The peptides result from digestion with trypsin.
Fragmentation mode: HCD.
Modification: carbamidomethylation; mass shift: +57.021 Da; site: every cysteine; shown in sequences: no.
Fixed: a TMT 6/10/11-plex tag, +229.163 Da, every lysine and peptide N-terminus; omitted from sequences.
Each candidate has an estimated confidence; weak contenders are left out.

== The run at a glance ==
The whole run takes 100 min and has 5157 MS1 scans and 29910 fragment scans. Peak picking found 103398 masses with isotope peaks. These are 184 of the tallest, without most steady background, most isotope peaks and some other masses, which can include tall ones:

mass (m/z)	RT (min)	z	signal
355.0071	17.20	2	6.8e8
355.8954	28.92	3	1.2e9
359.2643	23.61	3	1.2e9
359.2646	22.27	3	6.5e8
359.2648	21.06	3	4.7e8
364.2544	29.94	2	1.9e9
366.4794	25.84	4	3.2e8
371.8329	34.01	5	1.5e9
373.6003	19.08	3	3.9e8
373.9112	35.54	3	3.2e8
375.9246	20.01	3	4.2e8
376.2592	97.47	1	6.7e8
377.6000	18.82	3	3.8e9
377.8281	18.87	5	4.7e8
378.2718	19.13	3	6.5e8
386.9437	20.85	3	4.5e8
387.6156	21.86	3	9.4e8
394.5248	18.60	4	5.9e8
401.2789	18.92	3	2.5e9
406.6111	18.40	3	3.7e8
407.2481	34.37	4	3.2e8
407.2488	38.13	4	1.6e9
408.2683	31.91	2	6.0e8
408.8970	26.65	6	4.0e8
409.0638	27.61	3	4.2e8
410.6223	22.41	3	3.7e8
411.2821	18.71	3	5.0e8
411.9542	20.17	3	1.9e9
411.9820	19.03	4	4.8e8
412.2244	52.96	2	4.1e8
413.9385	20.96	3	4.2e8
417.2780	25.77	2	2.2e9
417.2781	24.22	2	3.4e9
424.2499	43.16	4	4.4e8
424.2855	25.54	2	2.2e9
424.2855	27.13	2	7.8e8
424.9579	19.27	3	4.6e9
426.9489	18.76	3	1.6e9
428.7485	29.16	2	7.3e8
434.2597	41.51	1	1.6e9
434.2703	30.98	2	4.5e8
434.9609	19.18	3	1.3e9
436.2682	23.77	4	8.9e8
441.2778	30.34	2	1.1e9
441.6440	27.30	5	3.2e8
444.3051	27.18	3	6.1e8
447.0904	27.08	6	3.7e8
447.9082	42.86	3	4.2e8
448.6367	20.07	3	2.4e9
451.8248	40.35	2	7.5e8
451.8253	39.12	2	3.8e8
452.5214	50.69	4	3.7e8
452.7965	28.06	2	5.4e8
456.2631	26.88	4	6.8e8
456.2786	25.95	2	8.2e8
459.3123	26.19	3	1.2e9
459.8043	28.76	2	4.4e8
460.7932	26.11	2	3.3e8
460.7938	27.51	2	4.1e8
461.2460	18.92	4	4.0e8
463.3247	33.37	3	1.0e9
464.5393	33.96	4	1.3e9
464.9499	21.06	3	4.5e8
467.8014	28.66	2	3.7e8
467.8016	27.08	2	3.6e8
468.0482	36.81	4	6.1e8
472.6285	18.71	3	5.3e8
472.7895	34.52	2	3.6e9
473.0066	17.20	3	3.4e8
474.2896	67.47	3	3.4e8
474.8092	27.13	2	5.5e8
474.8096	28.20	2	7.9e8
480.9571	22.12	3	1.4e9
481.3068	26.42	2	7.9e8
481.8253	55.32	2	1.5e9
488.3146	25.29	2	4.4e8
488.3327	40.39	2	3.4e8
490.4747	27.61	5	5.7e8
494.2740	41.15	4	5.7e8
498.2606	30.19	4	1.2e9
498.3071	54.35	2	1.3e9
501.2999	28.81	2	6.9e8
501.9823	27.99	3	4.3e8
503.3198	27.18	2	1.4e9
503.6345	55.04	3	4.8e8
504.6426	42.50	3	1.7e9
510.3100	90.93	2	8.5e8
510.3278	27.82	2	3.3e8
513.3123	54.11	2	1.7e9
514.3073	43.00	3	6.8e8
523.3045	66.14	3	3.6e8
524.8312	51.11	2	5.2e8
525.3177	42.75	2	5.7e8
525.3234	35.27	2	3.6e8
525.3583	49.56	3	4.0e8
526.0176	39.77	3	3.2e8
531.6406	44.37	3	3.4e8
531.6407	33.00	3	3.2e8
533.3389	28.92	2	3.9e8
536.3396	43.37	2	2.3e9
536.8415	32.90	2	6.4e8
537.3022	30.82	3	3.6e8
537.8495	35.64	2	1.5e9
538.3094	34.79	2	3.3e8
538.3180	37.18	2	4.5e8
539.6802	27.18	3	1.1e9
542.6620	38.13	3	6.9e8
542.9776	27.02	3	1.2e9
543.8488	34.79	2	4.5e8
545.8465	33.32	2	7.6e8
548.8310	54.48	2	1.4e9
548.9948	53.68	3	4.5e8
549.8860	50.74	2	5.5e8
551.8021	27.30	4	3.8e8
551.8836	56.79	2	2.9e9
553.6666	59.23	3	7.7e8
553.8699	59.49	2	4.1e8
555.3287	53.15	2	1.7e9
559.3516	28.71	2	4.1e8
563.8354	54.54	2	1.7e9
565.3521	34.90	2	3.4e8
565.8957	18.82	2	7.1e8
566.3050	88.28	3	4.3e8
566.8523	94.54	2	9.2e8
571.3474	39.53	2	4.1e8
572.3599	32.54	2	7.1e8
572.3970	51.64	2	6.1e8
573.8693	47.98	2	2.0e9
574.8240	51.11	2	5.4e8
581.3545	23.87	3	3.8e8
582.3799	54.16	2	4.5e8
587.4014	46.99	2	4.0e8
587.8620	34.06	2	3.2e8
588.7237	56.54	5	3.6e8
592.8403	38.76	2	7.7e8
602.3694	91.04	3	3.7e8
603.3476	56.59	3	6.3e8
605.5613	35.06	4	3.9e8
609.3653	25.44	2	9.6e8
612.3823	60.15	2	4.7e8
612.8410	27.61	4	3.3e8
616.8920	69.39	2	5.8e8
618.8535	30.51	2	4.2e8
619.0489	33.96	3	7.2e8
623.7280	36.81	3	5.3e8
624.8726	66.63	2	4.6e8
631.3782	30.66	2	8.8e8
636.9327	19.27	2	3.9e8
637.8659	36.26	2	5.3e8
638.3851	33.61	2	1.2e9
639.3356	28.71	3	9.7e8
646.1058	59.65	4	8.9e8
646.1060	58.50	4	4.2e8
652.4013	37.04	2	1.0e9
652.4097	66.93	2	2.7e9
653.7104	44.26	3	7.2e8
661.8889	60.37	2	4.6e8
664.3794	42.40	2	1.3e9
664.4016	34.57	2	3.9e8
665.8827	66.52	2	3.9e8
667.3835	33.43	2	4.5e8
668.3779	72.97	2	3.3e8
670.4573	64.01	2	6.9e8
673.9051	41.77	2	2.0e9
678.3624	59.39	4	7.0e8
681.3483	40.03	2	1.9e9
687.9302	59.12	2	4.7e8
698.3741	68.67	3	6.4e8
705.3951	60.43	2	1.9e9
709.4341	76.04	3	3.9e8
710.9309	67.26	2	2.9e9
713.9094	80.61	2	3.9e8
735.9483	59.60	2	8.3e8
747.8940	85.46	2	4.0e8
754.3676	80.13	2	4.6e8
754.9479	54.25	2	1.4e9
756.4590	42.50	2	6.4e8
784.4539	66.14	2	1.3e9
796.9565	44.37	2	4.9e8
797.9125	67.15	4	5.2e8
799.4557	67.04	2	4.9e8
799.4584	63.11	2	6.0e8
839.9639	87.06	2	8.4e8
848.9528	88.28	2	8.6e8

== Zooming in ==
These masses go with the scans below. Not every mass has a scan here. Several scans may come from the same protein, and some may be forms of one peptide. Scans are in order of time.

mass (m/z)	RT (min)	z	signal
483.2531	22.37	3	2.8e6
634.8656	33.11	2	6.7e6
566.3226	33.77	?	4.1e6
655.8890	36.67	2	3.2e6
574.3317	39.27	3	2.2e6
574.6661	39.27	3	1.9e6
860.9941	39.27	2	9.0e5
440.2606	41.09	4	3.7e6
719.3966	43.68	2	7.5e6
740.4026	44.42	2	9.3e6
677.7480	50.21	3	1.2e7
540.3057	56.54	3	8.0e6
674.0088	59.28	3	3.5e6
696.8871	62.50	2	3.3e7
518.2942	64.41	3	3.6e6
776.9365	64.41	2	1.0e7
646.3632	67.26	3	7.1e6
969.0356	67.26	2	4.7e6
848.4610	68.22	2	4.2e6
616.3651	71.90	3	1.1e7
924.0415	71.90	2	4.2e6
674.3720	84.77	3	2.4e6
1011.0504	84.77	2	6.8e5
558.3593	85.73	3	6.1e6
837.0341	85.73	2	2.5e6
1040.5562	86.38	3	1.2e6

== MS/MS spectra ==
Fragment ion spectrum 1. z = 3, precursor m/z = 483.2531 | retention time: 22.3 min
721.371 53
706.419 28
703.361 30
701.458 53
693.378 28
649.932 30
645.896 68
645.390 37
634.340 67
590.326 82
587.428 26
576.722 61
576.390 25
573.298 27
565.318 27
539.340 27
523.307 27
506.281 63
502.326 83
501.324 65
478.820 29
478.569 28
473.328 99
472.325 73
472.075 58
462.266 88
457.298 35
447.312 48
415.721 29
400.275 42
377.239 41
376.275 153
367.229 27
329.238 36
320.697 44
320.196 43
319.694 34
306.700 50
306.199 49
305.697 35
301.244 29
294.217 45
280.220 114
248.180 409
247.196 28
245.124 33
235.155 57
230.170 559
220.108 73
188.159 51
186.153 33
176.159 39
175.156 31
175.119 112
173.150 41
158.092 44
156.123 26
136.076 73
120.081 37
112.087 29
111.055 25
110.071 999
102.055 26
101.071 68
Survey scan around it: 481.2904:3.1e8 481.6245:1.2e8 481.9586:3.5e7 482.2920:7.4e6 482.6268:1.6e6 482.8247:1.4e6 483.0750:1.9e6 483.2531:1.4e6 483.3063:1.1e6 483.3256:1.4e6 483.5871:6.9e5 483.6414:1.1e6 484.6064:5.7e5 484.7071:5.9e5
Top candidate: FEQSHQSLSR
Reliability: 99%
Other candidates: none
Explained peaks: imm Q (101.071), imm E (102.055), imm H (110.071), imm R-NH3 (112.087), imm F (120.081), y1-NH3 (158.092), y1 (175.119), cleaved tag (230.170), y2-NH3 (245.124), b1 (377.239), y4 (462.266), b2 (506.281), y5-NH3 (573.298), y5 (590.326), b3 (634.340), a4 (693.378), b4-H2O (703.361), b4 (721.371)

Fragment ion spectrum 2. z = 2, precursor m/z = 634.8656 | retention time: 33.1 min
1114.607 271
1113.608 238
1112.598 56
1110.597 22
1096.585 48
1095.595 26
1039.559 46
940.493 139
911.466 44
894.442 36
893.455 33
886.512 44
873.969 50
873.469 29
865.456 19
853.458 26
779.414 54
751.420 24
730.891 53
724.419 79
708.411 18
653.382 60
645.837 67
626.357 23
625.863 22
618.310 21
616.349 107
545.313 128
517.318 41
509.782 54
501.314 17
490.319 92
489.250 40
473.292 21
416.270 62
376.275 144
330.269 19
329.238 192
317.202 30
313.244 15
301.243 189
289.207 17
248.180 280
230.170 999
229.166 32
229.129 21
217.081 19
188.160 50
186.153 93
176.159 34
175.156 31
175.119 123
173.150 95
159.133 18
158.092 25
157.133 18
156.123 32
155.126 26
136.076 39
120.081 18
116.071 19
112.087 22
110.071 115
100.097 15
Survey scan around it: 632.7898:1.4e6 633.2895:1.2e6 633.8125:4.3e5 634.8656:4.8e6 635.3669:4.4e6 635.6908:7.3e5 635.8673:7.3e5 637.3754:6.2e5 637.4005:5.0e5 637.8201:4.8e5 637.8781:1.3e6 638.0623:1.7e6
Top candidate: VSEAYNK
Reliability: 99%
Other candidates: none
Explained peaks: imm Y (136.076), cleaved tag (230.170), a1 (301.243), b1 (329.238), y1 (376.275), b2 (416.270), y2-NH3 (473.292), y2 (490.319), a3 (517.318), b3 (545.313), b4 (616.349), prec-H2O(2+) (625.863), prec-NH3(2+) (626.357), y3 (653.382), y4 (724.419), a5 (751.420), b5 (779.414), y5 (853.458), a6 (865.456), b6 (893.455), y6 (940.493)

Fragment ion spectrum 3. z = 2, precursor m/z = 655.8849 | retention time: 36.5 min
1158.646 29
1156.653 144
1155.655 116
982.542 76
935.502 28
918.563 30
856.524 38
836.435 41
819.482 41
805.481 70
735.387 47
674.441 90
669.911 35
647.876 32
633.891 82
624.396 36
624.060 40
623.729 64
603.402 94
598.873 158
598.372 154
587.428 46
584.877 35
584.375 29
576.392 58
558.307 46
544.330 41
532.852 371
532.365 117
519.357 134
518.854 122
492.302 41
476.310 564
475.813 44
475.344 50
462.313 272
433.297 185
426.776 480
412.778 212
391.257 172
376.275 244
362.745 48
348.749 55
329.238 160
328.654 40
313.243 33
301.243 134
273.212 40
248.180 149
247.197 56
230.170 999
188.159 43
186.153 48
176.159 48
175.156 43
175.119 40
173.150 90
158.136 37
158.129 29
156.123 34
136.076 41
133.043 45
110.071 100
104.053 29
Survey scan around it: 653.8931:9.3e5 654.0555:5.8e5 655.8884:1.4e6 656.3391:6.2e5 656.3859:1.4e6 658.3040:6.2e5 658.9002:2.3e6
Top candidate: VYNETVK
Reliability: 90%
Other candidates: none
Explained peaks: imm Y (136.076), cleaved tag (230.170), a1 (301.243), b1 (329.238), y1 (376.275), y2 (475.344), b2 (492.302), y3 (576.392), b4 (735.387), y5 (819.482), b5 (836.435), b6 (935.502), y6 (982.542)

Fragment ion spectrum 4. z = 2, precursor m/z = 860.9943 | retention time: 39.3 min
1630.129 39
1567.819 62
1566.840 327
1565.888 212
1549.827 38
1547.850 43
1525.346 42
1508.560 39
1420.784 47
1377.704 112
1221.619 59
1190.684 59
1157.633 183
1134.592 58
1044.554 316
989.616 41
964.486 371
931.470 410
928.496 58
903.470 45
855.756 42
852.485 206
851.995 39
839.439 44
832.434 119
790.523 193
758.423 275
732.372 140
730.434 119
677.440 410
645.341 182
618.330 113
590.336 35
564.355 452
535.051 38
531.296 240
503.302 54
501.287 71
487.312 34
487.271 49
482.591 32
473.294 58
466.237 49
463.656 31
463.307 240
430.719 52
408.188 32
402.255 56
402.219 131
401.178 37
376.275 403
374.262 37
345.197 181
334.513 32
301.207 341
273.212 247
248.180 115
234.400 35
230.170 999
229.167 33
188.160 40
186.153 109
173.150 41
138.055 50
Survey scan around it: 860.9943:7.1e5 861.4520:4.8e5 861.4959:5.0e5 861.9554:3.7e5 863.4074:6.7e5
Top candidate: ATESNQAIITSK
Reliability: 99%
Other candidates: none
Explained peaks: cleaved tag (230.170), a1 (273.212), b1 (301.207), a2 (374.262), y1 (376.275), int SNQA (401.178), b2 (402.255), y2 (463.307), a3 (503.302), b3 (531.296), y3 (564.355), a4 (590.336), b4 (618.330), y4 (677.440), b5 (732.372), y5 (790.523), prec-H2O(2+) (851.995), prec-NH3(2+) (852.485), a7 (903.470), b7 (931.470), y7 (989.616), b8 (1044.554), b9 (1157.633), y9 (1190.684), y11 (1420.784)

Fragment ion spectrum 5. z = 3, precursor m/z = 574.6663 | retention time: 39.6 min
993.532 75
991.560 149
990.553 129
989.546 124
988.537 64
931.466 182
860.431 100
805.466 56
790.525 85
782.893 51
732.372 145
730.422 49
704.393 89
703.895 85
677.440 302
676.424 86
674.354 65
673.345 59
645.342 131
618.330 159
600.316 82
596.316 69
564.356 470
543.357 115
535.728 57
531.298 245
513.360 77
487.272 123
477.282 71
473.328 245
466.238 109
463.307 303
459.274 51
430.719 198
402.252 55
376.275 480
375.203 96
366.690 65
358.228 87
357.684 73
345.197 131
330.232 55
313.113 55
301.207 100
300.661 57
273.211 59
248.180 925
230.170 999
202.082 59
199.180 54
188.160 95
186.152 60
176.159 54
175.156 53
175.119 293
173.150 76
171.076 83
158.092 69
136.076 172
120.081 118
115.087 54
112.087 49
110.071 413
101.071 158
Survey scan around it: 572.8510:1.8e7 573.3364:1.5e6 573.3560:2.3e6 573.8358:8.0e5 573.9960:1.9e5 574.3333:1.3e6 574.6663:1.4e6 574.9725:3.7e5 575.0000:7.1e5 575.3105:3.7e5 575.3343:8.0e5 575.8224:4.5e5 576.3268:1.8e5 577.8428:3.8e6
Top candidate: ATESNQAIITSK picked at isotope +1
Reliability: 99%
Other candidates: none
Explained peaks: imm Q (101.071), cleaved tag (230.170), a1 (273.211), b1 (301.207), y1 (376.275), b2 (402.252), y2 (463.307), b3 (531.298), y3 (564.356), b4-H2O (600.316), b4 (618.330), y4 (677.440), b5 (732.372), y5 (790.525), b6 (860.431), b7 (931.466)

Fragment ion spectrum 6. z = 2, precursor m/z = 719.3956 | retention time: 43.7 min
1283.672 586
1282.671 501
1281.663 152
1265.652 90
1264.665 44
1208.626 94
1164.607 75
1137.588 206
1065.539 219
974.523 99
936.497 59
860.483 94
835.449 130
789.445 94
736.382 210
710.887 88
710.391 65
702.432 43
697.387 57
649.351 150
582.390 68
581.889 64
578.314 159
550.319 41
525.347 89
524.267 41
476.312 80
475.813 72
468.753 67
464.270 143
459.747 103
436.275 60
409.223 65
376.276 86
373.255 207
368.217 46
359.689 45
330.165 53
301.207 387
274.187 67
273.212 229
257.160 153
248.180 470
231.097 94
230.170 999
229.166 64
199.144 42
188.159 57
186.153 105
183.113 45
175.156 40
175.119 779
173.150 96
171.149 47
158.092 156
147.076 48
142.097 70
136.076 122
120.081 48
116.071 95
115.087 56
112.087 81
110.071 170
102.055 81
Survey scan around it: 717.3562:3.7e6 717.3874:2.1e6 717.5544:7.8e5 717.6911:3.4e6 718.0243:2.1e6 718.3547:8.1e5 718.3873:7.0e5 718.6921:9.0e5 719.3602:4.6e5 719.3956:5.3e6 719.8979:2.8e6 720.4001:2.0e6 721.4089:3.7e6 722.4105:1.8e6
Top candidate: AYNASVTEVVR
Reliability: 99%
Other candidates: none
Explained peaks: imm E (102.055), imm R-NH3 (112.087), imm Y (136.076), y1-NH3 (158.092), int VV-CO (171.149), y1 (175.119), int VV (199.144), cleaved tag (230.170), int TE (231.097), y2-NH3 (257.160), a1 (273.212), y2 (274.187), b1 (301.207), int VTE (330.165), y3 (373.255), a2 (436.275), b2 (464.270), a3 (550.319), b3 (578.314), b4 (649.351), prec-H2O(2+) (710.391), prec-NH3(2+) (710.887), b5 (736.382), y7 (789.445), b6 (835.449), y8 (860.483), b7 (936.497), y9 (974.523), b8 (1065.539), y10 (1137.588), b9 (1164.607)

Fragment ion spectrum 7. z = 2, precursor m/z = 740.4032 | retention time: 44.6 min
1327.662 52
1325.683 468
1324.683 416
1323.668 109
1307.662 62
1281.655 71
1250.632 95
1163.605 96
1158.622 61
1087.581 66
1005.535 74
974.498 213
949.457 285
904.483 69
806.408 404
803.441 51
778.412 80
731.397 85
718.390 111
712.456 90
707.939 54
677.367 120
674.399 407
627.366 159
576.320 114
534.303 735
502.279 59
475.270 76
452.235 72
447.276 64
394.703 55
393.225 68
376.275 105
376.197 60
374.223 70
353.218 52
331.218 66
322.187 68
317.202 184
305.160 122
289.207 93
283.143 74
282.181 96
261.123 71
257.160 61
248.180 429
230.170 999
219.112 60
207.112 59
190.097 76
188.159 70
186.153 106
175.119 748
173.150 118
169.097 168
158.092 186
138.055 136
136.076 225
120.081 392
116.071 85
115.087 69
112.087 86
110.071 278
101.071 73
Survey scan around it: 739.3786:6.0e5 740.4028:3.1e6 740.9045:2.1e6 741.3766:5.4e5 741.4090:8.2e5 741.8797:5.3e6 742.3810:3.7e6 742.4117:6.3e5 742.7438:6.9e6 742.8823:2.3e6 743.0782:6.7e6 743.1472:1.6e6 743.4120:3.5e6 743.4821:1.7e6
Top candidate: SGTTTEPAIAFR
Reliability: 99%
Other candidates: none
Explained peaks: imm R-NH3 (112.087), imm F (120.081), y1-NH3 (158.092), y1 (175.119), cleaved tag (230.170), int PAI (282.181), a1 (289.207), y2-NH3 (305.160), b1 (317.202), y2 (322.187), int PAIA (353.218), b2 (374.223), y3-NH3 (376.197), y3 (393.225), a3 (447.276), b3 (475.270), b4 (576.320), y6 (674.399), b5 (677.367), prec-H2O(2+) (731.397), a6 (778.412), y7 (803.441), b6 (806.408), y8 (904.483), b8 (974.498), y9 (1005.535), b9 (1087.581), b10 (1158.622), y11 (1163.605)

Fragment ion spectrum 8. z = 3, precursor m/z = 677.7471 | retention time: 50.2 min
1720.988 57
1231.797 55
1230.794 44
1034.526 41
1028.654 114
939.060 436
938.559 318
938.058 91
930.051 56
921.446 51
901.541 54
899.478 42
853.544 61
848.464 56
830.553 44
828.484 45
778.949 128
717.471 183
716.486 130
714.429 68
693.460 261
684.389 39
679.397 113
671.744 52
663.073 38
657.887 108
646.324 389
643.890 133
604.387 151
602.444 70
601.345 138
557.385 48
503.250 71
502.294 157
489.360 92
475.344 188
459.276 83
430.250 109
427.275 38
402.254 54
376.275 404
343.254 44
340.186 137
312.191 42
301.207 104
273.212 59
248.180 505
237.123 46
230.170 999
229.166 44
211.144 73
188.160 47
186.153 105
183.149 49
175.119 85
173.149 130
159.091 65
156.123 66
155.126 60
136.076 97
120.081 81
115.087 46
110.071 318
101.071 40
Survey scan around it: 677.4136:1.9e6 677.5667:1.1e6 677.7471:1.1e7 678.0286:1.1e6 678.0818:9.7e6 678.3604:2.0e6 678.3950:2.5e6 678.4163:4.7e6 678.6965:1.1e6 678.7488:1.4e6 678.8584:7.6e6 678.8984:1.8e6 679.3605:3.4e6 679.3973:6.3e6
Top candidate: AETDKPTIIEVK
Reliability: 99%
Other candidates: none
Explained peaks: cleaved tag (230.170), a1 (273.212), b1 (301.207), int PTI (312.191), y1 (376.275), a2 (402.254), b2 (430.250), y2 (475.344), b5(2+) (502.294), b7(2+) (601.345), y3 (604.387), b4 (646.324), b8(2+) (657.887), prec-H2O(3+) (671.744), y8(2+) (693.460), b9(2+) (714.429), y4 (717.471), b10(2+) (778.949), b11(2+) (828.484), y5 (830.553), y7 (1028.654)

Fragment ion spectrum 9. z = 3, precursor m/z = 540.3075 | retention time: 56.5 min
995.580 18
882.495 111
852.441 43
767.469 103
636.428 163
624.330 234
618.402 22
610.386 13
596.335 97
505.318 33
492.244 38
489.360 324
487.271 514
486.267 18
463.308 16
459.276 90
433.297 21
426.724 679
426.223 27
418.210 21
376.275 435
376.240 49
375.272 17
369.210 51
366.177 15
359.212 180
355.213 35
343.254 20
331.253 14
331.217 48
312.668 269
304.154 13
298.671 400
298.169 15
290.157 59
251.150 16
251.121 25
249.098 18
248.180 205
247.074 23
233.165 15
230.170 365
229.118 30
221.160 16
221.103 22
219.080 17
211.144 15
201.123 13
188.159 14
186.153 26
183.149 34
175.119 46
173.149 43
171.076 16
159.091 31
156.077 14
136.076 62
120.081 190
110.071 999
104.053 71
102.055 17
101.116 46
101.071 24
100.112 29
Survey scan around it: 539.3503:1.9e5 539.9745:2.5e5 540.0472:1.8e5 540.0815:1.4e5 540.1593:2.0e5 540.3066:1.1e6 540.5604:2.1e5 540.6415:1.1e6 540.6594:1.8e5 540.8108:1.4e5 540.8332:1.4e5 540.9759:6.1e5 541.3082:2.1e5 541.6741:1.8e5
Top candidate: EQHLDMFLK
Reliability: 99%
Other candidates: none
Explained peaks: imm Q (101.071), imm E (102.055), imm M (104.053), imm H (110.071), imm F (120.081), int LD-CO (201.123), int DM-CO (219.080), int LD (229.118), cleaved tag (230.170), int DM (247.074), int HL (251.150), b3-NH3(2+) (304.154), b3(2+) (312.668), a1 (331.217), b1 (359.212), int HLD (366.177), b4(2+) (369.210), y1 (376.275), b5-NH3(2+) (418.210), b5(2+) (426.724), a2 (459.276), b2 (487.271), y2 (489.360), b6(2+) (492.244), a3 (596.335), b3 (624.330), y3 (636.428), y4 (767.469), b5 (852.441), y5 (882.495), y6 (995.580)

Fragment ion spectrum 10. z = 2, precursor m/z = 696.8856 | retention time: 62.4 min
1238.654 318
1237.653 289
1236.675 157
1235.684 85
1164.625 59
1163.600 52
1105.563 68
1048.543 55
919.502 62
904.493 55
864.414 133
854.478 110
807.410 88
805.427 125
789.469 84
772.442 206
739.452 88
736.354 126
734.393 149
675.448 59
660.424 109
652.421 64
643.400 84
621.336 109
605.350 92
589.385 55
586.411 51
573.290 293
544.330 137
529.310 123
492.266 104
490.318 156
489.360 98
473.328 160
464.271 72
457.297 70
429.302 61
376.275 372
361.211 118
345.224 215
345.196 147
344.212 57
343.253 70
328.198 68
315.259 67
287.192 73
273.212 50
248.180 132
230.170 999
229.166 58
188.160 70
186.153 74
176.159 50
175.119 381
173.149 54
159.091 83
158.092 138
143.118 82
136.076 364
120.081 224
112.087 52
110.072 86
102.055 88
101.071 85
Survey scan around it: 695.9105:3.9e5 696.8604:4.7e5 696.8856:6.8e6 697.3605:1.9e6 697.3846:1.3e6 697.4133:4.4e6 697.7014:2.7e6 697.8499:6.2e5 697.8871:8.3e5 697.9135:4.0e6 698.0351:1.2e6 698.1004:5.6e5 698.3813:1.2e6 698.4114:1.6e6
Top candidate: GGLSVEFEGLR
Reliability: 99%
Other candidates: none
Explained peaks: imm E (102.055), imm R-NH3 (112.087), imm F (120.081), y1-NH3 (158.092), y1 (175.119), cleaved tag (230.170), b1 (287.192), y3-NH3 (328.198), b2 (344.212), y3 (345.224), a3 (429.302), b3 (457.297), b4 (544.330), y5 (621.336), b5 (643.400), b6 (772.442), b7 (919.502), b8 (1048.543), b9 (1105.563)
Looks chimeric with: DFLEAVNK/2 at m/z 697.41, with y1 (376.275), y2 (490.318), b2 (492.266), y3 (589.385), b3 (605.350), y4 (660.424), b4 (734.393), y5 (789.469), b5 (805.427), b6 (904.493)

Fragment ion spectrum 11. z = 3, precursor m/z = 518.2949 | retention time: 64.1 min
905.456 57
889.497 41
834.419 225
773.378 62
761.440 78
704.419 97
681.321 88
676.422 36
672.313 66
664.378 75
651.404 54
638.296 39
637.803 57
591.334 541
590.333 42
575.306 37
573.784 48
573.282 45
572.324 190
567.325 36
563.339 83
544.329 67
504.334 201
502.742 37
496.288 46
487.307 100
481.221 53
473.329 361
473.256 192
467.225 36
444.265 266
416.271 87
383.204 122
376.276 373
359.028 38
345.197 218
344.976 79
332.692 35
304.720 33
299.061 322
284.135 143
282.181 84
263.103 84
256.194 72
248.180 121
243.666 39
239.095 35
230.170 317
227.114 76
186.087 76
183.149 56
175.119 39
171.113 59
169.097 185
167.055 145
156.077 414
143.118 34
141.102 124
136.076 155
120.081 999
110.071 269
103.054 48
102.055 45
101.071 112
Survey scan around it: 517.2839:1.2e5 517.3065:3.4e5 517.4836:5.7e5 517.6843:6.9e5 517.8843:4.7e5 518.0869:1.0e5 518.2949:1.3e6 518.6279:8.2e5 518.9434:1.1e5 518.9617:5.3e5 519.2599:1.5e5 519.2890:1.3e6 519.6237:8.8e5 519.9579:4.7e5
Top candidate: DVFIGQPAIVGAH
Reliability: 99%
Other candidates: none
Explained peaks: imm Q (101.071), imm H (110.071), imm F (120.081), int PA-CO (141.102), int IG-CO (143.118), y1 (156.077), int PA (169.097), int IG (171.113), int GQ (186.087), y2 (227.114), cleaved tag (230.170), int PAI (282.181), y3 (284.135), y7(2+) (332.692), b1 (345.197), y4 (383.204), a2 (416.271), b2 (444.265), y10-NH3(2+) (473.256), y5 (496.288), a3 (563.339), y6 (567.325), b3 (591.334), y7 (664.378), a4 (676.422), b4 (704.419), b5 (761.440), b6 (889.497)

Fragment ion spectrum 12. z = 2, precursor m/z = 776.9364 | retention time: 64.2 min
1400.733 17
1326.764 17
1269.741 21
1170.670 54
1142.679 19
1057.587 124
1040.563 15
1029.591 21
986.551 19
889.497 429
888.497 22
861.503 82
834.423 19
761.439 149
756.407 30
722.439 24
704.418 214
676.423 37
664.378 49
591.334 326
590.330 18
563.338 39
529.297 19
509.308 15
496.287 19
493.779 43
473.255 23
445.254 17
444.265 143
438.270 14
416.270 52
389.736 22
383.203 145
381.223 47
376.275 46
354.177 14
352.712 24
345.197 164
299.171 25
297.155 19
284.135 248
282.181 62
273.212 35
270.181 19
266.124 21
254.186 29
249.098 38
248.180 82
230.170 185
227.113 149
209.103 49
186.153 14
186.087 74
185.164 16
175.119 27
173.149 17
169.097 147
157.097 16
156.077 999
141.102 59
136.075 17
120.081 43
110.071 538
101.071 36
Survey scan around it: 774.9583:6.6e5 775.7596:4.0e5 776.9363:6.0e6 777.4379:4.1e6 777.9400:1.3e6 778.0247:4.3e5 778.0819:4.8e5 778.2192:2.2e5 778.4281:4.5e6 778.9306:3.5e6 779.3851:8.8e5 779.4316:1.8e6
Same neutral mass as scan 11, at another charge and at about the same time. Recurring here: that scan's b5, b6, y1, y2, y3, y4, y5 and y7.
Top candidate: DVFIGQPAIVGAH
Reliability: 99%
Other candidates: none
Explained peaks: imm Q (101.071), imm H (110.071), imm F (120.081), int PA-CO (141.102), y1 (156.077), int VG (157.097), int PA (169.097), int GQ (186.087), y2-H2O (209.103), y2 (227.113), cleaved tag (230.170), y3-H2O (266.124), int IVG (270.181), int PAI (282.181), y3 (284.135), int QPA (297.155), int IGQ (299.171), b1 (345.197), int GQPA (354.177), y4 (383.203), a2 (416.270), int PAIVG (438.270), b2 (444.265), y5 (496.287), int PAIVGA (509.308), a3 (563.338), b3 (591.334), y7 (664.378), a4 (676.423), b4 (704.418), b5 (761.439), a6 (861.503), b6 (889.497), b7 (986.551), a8 (1029.591), b8-NH3 (1040.563), b8 (1057.587), a9 (1142.679), b9 (1170.670), b10 (1269.741), b11 (1326.764)

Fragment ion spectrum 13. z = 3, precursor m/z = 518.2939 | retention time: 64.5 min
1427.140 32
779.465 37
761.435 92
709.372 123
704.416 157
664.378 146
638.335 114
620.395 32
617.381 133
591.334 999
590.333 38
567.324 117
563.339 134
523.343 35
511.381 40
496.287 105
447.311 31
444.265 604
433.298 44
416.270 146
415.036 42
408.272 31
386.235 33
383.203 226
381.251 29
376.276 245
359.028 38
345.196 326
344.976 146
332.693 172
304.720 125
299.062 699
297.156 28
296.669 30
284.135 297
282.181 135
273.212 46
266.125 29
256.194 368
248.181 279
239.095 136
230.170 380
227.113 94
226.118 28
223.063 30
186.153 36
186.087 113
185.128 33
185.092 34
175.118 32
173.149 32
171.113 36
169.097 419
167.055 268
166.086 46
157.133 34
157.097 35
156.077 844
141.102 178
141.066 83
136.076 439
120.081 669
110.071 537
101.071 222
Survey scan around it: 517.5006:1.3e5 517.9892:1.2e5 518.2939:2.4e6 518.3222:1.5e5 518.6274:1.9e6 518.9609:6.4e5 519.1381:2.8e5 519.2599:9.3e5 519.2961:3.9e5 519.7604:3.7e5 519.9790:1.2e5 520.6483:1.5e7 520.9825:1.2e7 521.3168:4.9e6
The same neutral mass as scan 12, in a different charge state and at about the same time. The peaks in common include scan 12's b4, b5, y1, y2, y3, y4, y5 and y7.
Top candidate: DVFIGQPAIVGAH
Reliability: 99%
Other candidates: none
Explained peaks: imm Q (101.071), imm H (110.071), imm F (120.081), int PA-CO (141.102), y1 (156.077), int VG (157.097), int AI-CO (157.133), int PA (169.097), int IG (171.113), int AI (185.128), int GQ (186.087), int QP (226.118), y2 (227.113), cleaved tag (230.170), y3-H2O (266.125), int PAI (282.181), y3 (284.135), int QPA (297.156), y7(2+) (332.693), b1 (345.196), int PAIV (381.251), y4 (383.203), a2 (416.270), b2 (444.265), y5 (496.287), a3 (563.339), y6 (567.324), b3 (591.334), y7 (664.378), b4 (704.416), b5 (761.435)

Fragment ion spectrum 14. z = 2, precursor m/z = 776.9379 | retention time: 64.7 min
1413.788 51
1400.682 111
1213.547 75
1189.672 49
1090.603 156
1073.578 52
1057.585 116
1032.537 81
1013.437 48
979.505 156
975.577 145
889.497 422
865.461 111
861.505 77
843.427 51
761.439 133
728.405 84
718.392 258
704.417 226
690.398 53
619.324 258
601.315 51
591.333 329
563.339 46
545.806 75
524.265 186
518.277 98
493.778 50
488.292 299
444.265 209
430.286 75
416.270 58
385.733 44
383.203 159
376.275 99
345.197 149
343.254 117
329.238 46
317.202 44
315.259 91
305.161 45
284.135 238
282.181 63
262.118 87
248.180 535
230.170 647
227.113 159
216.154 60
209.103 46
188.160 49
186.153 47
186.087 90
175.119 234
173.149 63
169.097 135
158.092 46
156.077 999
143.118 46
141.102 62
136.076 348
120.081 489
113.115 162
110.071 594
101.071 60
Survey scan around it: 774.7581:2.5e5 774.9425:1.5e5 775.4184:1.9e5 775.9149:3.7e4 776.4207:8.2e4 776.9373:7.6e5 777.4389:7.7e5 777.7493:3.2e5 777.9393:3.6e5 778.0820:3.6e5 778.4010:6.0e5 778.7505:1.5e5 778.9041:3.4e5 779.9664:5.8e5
Same neutral mass as scan 13, in a different charge state and at about the same time. Recurring here: that scan's b2, b3, b4, b5, y1, y2, y3 and y4.
Top candidate: DVFIGQPAIVGAH
Reliability: 99%
Other candidates: none
Explained peaks: imm Q (101.071), imm H (110.071), imm F (120.081), int PA-CO (141.102), y1 (156.077), int GQ-CO (158.092), int PA (169.097), int GQ (186.087), y2-H2O (209.103), y2 (227.113), cleaved tag (230.170), int PAI (282.181), y3 (284.135), a1 (317.202), b1 (345.197), y4 (383.203), a2 (416.270), b2 (444.265), a3 (563.339), b3 (591.333), b4 (704.417), b5 (761.439), a6 (861.505), b6 (889.497), b8 (1057.585)

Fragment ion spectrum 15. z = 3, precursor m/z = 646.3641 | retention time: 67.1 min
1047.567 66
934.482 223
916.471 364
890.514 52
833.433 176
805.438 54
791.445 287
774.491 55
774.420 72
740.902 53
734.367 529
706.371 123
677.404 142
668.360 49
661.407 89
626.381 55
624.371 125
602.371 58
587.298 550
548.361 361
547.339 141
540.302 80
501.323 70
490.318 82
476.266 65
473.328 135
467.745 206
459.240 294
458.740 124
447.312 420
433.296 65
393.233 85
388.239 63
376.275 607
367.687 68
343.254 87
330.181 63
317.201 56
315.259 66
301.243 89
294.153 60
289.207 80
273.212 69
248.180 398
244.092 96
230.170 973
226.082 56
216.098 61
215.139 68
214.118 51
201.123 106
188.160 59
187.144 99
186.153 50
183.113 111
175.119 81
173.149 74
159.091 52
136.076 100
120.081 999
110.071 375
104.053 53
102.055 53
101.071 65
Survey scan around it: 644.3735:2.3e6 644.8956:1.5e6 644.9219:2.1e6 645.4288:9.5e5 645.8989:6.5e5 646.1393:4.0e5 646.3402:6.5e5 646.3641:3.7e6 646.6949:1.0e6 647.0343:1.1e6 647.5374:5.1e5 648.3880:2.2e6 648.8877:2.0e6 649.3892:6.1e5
Top candidate: NDQFVTLVNETAK
Reliability: 99%
Other candidates: none
Explained peaks: imm Q (101.071), imm E (102.055), imm F (120.081), int VT-H2O (183.113), int TL-CO (187.144), int VT (201.123), int VN (214.118), int TL (215.139), int DQ-CO (216.098), cleaved tag (230.170), int DQ (244.092), y1 (376.275), y2 (447.312), b2 (459.240), y3 (548.361), b3 (587.298), y4 (677.404), a4 (706.371), b4 (734.367), y5-NH3 (774.420), y5 (791.445), a5 (805.438), b5 (833.433), y6 (890.514), b6-H2O (916.471), b6 (934.482), b7 (1047.567)

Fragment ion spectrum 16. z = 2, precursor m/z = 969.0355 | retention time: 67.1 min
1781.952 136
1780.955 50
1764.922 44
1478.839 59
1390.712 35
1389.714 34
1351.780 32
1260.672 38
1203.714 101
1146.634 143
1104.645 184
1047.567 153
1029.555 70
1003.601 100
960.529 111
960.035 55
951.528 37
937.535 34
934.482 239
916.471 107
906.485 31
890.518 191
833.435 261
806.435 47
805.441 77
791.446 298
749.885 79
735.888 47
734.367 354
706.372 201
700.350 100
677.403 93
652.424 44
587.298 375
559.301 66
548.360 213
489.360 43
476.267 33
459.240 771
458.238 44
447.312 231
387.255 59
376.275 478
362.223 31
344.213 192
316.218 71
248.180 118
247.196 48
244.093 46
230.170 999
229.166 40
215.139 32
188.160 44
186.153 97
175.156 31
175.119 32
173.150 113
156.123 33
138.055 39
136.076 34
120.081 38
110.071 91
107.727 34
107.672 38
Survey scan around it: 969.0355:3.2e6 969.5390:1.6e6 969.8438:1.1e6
Same neutral mass as scan 15, at another charge and at about the same time. Shared peaks include scan 15's b6, b7, y1, y2, y3, y4, y5 and y6.
Top candidate: NDQFVTLVNETAK
Reliability: 99%
Other candidates: none
Explained peaks: imm F (120.081), int TL (215.139), cleaved tag (230.170), int DQ (244.093), a1 (316.218), b1 (344.213), y1 (376.275), y2 (447.312), b2 (459.240), y3 (548.360), a3 (559.301), b3 (587.298), y4 (677.403), a4 (706.372), b4 (734.367), y5 (791.446), a5 (805.441), b5 (833.435), y6 (890.518), a6 (906.485), b6-H2O (916.471), b6 (934.482), prec-H2O(2+) (960.035), prec-NH3(2+) (960.529), y7 (1003.601), b7-H2O (1029.555), b7 (1047.567), y8 (1104.645), b8 (1146.634), y9 (1203.714), b9 (1260.672), b10 (1389.714), b10 13C (1390.712), y11 (1478.839)

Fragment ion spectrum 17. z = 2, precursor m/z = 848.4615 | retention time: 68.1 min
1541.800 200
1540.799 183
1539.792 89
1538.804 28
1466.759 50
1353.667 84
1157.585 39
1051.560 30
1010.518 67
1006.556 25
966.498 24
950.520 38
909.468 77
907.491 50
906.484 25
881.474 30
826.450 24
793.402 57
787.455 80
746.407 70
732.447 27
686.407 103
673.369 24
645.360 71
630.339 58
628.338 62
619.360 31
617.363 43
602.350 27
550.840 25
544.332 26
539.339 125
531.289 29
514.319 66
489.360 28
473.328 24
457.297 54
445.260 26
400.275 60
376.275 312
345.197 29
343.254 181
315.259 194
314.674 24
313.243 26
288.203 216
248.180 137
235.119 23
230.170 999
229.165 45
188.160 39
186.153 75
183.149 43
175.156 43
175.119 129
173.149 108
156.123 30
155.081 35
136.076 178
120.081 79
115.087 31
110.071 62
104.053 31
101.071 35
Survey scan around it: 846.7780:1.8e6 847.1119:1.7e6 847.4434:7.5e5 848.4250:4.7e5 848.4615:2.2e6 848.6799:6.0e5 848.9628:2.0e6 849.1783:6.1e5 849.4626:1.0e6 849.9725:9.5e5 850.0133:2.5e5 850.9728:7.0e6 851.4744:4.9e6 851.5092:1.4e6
Top candidate: IGGGMTYTFYK
Reliability: 99%
Other candidates: none
Explained peaks: imm M (104.053), imm F (120.081), imm Y (136.076), cleaved tag (230.170), a1 (315.259), b1 (343.254), y1 (376.275), b2 (400.275), b3 (457.297), b4 (514.319), y2 (539.339), a5 (617.363), b5 (645.360), y3 (686.407), b6 (746.407), y4 (787.455), a7 (881.474), b7 (909.468), y5 (950.520), b8 (1010.518), y6 (1051.560), b9 (1157.585), y10 (1353.667)

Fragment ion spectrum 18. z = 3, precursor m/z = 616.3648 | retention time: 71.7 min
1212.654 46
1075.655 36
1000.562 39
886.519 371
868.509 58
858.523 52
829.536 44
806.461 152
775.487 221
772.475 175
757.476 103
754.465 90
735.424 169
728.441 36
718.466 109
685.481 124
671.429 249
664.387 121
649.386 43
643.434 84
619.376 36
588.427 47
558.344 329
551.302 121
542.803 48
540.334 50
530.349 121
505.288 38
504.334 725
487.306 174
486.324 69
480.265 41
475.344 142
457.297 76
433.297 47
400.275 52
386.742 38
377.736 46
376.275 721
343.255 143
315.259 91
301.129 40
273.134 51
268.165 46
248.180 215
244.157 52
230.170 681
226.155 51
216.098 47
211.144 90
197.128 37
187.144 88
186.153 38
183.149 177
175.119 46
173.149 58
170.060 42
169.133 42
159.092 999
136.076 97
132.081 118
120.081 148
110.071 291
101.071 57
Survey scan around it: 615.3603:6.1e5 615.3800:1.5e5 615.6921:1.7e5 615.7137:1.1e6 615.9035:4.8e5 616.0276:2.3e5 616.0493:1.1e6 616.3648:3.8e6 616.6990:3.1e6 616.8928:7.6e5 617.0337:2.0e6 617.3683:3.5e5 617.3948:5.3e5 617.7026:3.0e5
Top candidate: LGGTLTNWGTIQK
Reliability: 99%
Other candidates: none
Explained peaks: imm Q (101.071), imm W (159.092), int TN (216.098), cleaved tag (230.170), y2-NH3(2+) (244.157), int NW-CO (273.134), int NW (301.129), a1 (315.259), b1 (343.255), y1 (376.275), b2 (400.275), b3 (457.297), y2-H2O (486.324), y2-NH3 (487.306), y2 (504.334), a4 (530.349), b4-H2O (540.334), b4 (558.344), a5 (643.434), b5 (671.429), y4 (718.466), b6-H2O (754.465), y5-H2O (757.476), b6 (772.475), y5 (775.487), a7 (858.523), b7-H2O (868.509), b7 (886.519), b10-H2O (1212.654)

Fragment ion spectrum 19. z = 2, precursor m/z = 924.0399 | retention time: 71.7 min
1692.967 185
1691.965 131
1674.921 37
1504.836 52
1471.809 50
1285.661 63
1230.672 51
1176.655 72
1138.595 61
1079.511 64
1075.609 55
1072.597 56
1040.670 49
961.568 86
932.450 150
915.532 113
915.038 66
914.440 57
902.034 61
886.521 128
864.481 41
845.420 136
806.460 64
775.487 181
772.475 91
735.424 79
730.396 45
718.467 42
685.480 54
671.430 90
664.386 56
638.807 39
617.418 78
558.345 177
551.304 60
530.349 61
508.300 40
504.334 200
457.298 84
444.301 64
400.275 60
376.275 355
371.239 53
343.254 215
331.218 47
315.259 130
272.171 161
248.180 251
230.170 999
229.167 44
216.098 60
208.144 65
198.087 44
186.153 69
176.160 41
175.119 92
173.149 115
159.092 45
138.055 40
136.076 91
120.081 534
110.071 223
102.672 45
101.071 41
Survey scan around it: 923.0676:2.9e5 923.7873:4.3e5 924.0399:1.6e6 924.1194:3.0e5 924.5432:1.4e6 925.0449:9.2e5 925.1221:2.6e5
The same neutral mass as scan 18, in a different charge state and at about the same time. Shared peaks include that scan's b4, b5, b6, b7, y1, y2, y4 and y5.
Top candidate: LGGTLTNWGTIQK
Reliability: 99%
Other candidates: none
Explained peaks: imm Q (101.071), imm W (159.092), int GGT-H2O (198.087), int GGT (216.098), cleaved tag (230.170), a1 (315.259), b1 (343.254), y1 (376.275), b2 (400.275), b3 (457.298), y2 (504.334), a4 (530.349), b4 (558.345), y3 (617.418), b5 (671.430), y4 (718.467), b6 (772.475), y5 (775.487), b7 (886.521), prec-H2O(2+) (915.038), prec-NH3(2+) (915.532), y6 (961.568), b8 (1072.597), y7 (1075.609), y8 (1176.655), b10 (1230.672), b12 (1471.809), y12 (1504.836)

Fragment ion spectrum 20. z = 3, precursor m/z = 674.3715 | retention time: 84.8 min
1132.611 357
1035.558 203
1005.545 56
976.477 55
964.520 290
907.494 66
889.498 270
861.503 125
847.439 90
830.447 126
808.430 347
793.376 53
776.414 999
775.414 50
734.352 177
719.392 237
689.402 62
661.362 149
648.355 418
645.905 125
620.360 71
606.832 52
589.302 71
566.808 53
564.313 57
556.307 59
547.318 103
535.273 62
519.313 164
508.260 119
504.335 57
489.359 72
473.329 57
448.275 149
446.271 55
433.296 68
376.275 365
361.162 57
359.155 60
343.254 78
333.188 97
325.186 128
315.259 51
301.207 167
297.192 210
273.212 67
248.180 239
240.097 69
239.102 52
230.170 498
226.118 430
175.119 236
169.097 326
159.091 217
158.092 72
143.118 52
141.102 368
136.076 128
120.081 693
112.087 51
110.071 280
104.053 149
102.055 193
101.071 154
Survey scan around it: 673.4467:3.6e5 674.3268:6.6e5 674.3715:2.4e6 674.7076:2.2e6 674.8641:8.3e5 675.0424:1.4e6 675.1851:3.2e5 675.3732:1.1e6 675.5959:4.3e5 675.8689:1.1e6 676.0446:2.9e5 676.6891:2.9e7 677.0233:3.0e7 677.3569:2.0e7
Top candidate: AFAEAGLPAGVFNTITGR
Reliability: 90%
Other candidates: AFAEAGIPAGVFNTITGR (5%)
The sequence fits with Ile and with Leu.
Explained peaks under the best match: imm E (102.055), imm R-NH3 (112.087), imm F (120.081), int PA-CO (141.102), y1-NH3 (158.092), int PA (169.097), y1 (175.119), int PAG (226.118), cleaved tag (230.170), a1 (273.212), b1 (301.207), int PAGV (325.186), y3 (333.188), y4 (446.271), b2 (448.275), b3 (519.313), y5 (547.318), y11(2+) (566.808), a4 (620.360), b4 (648.355), y6 (661.362), b5 (719.392), b6 (776.414), y7 (808.430), a7 (861.503), b7 (889.498), y8 (907.494), y9 (964.520), y10 (1035.558), y11 (1132.611)

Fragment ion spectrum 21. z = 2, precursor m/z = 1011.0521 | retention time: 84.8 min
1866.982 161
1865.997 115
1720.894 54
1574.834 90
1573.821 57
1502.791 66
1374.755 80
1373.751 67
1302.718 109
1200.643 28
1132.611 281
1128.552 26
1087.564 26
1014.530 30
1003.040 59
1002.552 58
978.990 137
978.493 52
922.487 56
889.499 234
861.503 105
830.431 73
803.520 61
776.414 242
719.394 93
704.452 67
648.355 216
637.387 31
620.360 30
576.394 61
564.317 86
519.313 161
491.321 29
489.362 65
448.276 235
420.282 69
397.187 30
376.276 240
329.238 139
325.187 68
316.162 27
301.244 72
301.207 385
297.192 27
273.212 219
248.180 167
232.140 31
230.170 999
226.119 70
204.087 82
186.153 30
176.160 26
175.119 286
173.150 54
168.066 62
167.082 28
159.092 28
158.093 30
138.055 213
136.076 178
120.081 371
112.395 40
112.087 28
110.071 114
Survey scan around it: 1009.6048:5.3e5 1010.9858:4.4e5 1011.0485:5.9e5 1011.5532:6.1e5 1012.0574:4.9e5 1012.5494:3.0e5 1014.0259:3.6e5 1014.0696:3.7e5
The same neutral mass as scan 20, in a different charge state and at about the same time. Shared peaks include that scan's b2, b3, b4, b5, b6, b7, y1 and y11.
Top candidate: AFAEAGLPAGVFNTITGR
Reliability: 90%
Other candidates: AFAEAGIPAGVFNTITGR (5%)
The sequence fits with Ile and with Leu.
Explained peaks under the best match: imm R-NH3 (112.087), imm F (120.081), y1-NH3 (158.093), y1 (175.119), int PAG (226.119), cleaved tag (230.170), y2 (232.140), a1 (273.212), b1 (301.207), y3-NH3 (316.162), int PAGV (325.187), a2 (420.282), b2 (448.276), a3 (491.321), b3 (519.313), a4 (620.360), b4 (648.355), b5 (719.394), b6 (776.414), a7 (861.503), b7 (889.499), y11 (1132.611), y13 (1302.718), y14 (1373.751), y14 13C (1374.755), y15 (1502.791), y16 (1573.821), y16 13C (1574.834), y17 (1720.894)

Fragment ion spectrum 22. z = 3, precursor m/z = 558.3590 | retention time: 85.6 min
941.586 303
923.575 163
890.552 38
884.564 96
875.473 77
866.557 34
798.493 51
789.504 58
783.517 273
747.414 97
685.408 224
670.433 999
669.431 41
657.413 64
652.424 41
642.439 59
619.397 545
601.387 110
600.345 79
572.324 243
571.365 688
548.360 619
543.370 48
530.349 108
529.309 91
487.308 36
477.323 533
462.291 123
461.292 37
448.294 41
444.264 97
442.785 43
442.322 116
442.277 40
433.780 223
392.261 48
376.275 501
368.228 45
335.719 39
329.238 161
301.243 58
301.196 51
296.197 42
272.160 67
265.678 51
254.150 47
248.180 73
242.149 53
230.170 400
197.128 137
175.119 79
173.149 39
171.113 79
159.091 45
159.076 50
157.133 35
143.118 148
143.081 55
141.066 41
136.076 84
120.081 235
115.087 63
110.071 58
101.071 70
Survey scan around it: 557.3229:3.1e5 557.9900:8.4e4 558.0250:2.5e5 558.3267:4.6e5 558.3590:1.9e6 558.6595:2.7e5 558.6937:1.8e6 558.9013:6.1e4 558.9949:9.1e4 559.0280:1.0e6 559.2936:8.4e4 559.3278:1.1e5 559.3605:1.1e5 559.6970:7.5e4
Top candidate: VLEVITGIAATK
Reliability: 99%
Other candidates: none
Explained peaks: int AA-CO (115.087), int TG-H2O (141.066), int AA (143.081), int GI-CO (143.118), int TG (159.076), int GI (171.113), cleaved tag (230.170), int GIA (242.149), int ITG-H2O (254.150), y3-H2O(2+) (265.678), int ITG (272.160), y4-H2O(2+) (301.196), a1 (301.243), b1 (329.238), y1 (376.275), b2 (442.322), y2 (477.323), y3-H2O (530.349), a3 (543.370), y3 (548.360), b3 (571.365), y4-H2O (601.387), y4 (619.397), a4 (642.439), b4-H2O (652.424), b4 (670.433), b5 (783.517), y6 (789.504), b6-H2O (866.557), b6 (884.564), y7 (890.552), b7-H2O (923.575), b7 (941.586)
Looks chimeric with: VDQLIQFASGPLR/3 at m/z 558.32, with y1 (175.119), y4 (442.277), b2 (444.264), y5 (529.309), b3 (572.324), y6 (600.345), b4 (685.408), y7 (747.414), b5 (798.493), y8 (875.473)

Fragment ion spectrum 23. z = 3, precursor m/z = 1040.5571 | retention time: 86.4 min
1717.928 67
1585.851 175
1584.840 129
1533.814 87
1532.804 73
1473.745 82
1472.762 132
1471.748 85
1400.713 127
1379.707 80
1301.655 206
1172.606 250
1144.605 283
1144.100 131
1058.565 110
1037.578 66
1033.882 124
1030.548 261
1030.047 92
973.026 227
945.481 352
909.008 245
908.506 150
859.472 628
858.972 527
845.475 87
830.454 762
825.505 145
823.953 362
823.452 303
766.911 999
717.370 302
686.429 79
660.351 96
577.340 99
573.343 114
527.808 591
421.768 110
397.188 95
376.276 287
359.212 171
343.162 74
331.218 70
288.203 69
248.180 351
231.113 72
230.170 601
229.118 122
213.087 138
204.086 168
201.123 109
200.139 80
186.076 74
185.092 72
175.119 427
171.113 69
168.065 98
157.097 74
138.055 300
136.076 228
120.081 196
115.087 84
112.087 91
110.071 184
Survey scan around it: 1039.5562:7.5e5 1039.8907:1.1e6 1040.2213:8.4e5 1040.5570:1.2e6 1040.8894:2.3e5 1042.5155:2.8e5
Top candidate: ETILRPDVTYDLAVENIDIGGPSMLR picked at isotope +3
Reliability: 99%
Other candidates: none
Explained peaks: imm R-NH3 (112.087), imm Y (136.076), int PS-CO (157.097), int AV (171.113), y1 (175.119), int PS (185.092), int VT (201.123), int PD (213.087), int DL (229.118), cleaved tag (230.170), y2 (288.203), a1 (331.218), int VEN (343.162), b1 (359.212), b5(2+) (421.768), b7(2+) (527.808), b3 (573.343), b8(2+) (577.340), y6 (660.351), b4 (686.429), y7 (717.370), b11(2+) (766.911), b12(2+) (823.452), b12(2+) 13C (823.953), b5-NH3 (825.505), y8 (830.454), b13(2+) (858.972), b13(2+) 13C (859.472), b14(2+) (908.506), b14(2+) 13C (909.008), y9 (945.481), b15(2+) (973.026), b16(2+) (1030.047), b16(2+) 13C (1030.548), prec-NH3(3+) (1033.882), b7-NH3 (1037.578), y10 (1058.565), b18(2+) (1144.100), b18(2+) 13C (1144.605), y11 (1172.606), y12 (1301.655), y13 (1400.713), y14 (1471.748), y14 13C (1472.762), b11 (1532.804), b11 13C (1533.814), y15 (1584.840), y15 13C (1585.851)

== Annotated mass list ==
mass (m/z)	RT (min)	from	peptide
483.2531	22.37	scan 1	FEQSHQSLSR
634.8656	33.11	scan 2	VSEAYNK
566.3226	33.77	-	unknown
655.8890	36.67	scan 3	VYNETVK
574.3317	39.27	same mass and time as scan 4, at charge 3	ATESNQAIITSK
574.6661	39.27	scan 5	ATESNQAIITSK picked at isotope +1
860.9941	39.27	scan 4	ATESNQAIITSK
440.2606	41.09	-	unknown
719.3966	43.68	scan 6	AYNASVTEVVR
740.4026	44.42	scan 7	SGTTTEPAIAFR
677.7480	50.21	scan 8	AETDKPTIIEVK
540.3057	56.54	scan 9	EQHLDMFLK
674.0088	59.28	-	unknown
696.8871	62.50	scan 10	GGLSVEFEGLR
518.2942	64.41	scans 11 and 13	DVFIGQPAIVGAH
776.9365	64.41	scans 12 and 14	DVFIGQPAIVGAH
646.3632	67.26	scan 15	NDQFVTLVNETAK
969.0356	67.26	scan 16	NDQFVTLVNETAK
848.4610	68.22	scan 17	IGGGMTYTFYK
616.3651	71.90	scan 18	LGGTLTNWGTIQK
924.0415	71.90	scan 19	LGGTLTNWGTIQK
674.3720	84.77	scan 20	AFAEAGLPAGVFNTITGR
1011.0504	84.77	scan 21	AFAEAGLPAGVFNTITGR
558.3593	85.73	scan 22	VLEVITGIAATK
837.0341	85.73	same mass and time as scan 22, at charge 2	VLEVITGIAATK
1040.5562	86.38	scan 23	ETILRPDVTYDLAVENIDIGGPSMLR picked at isotope +3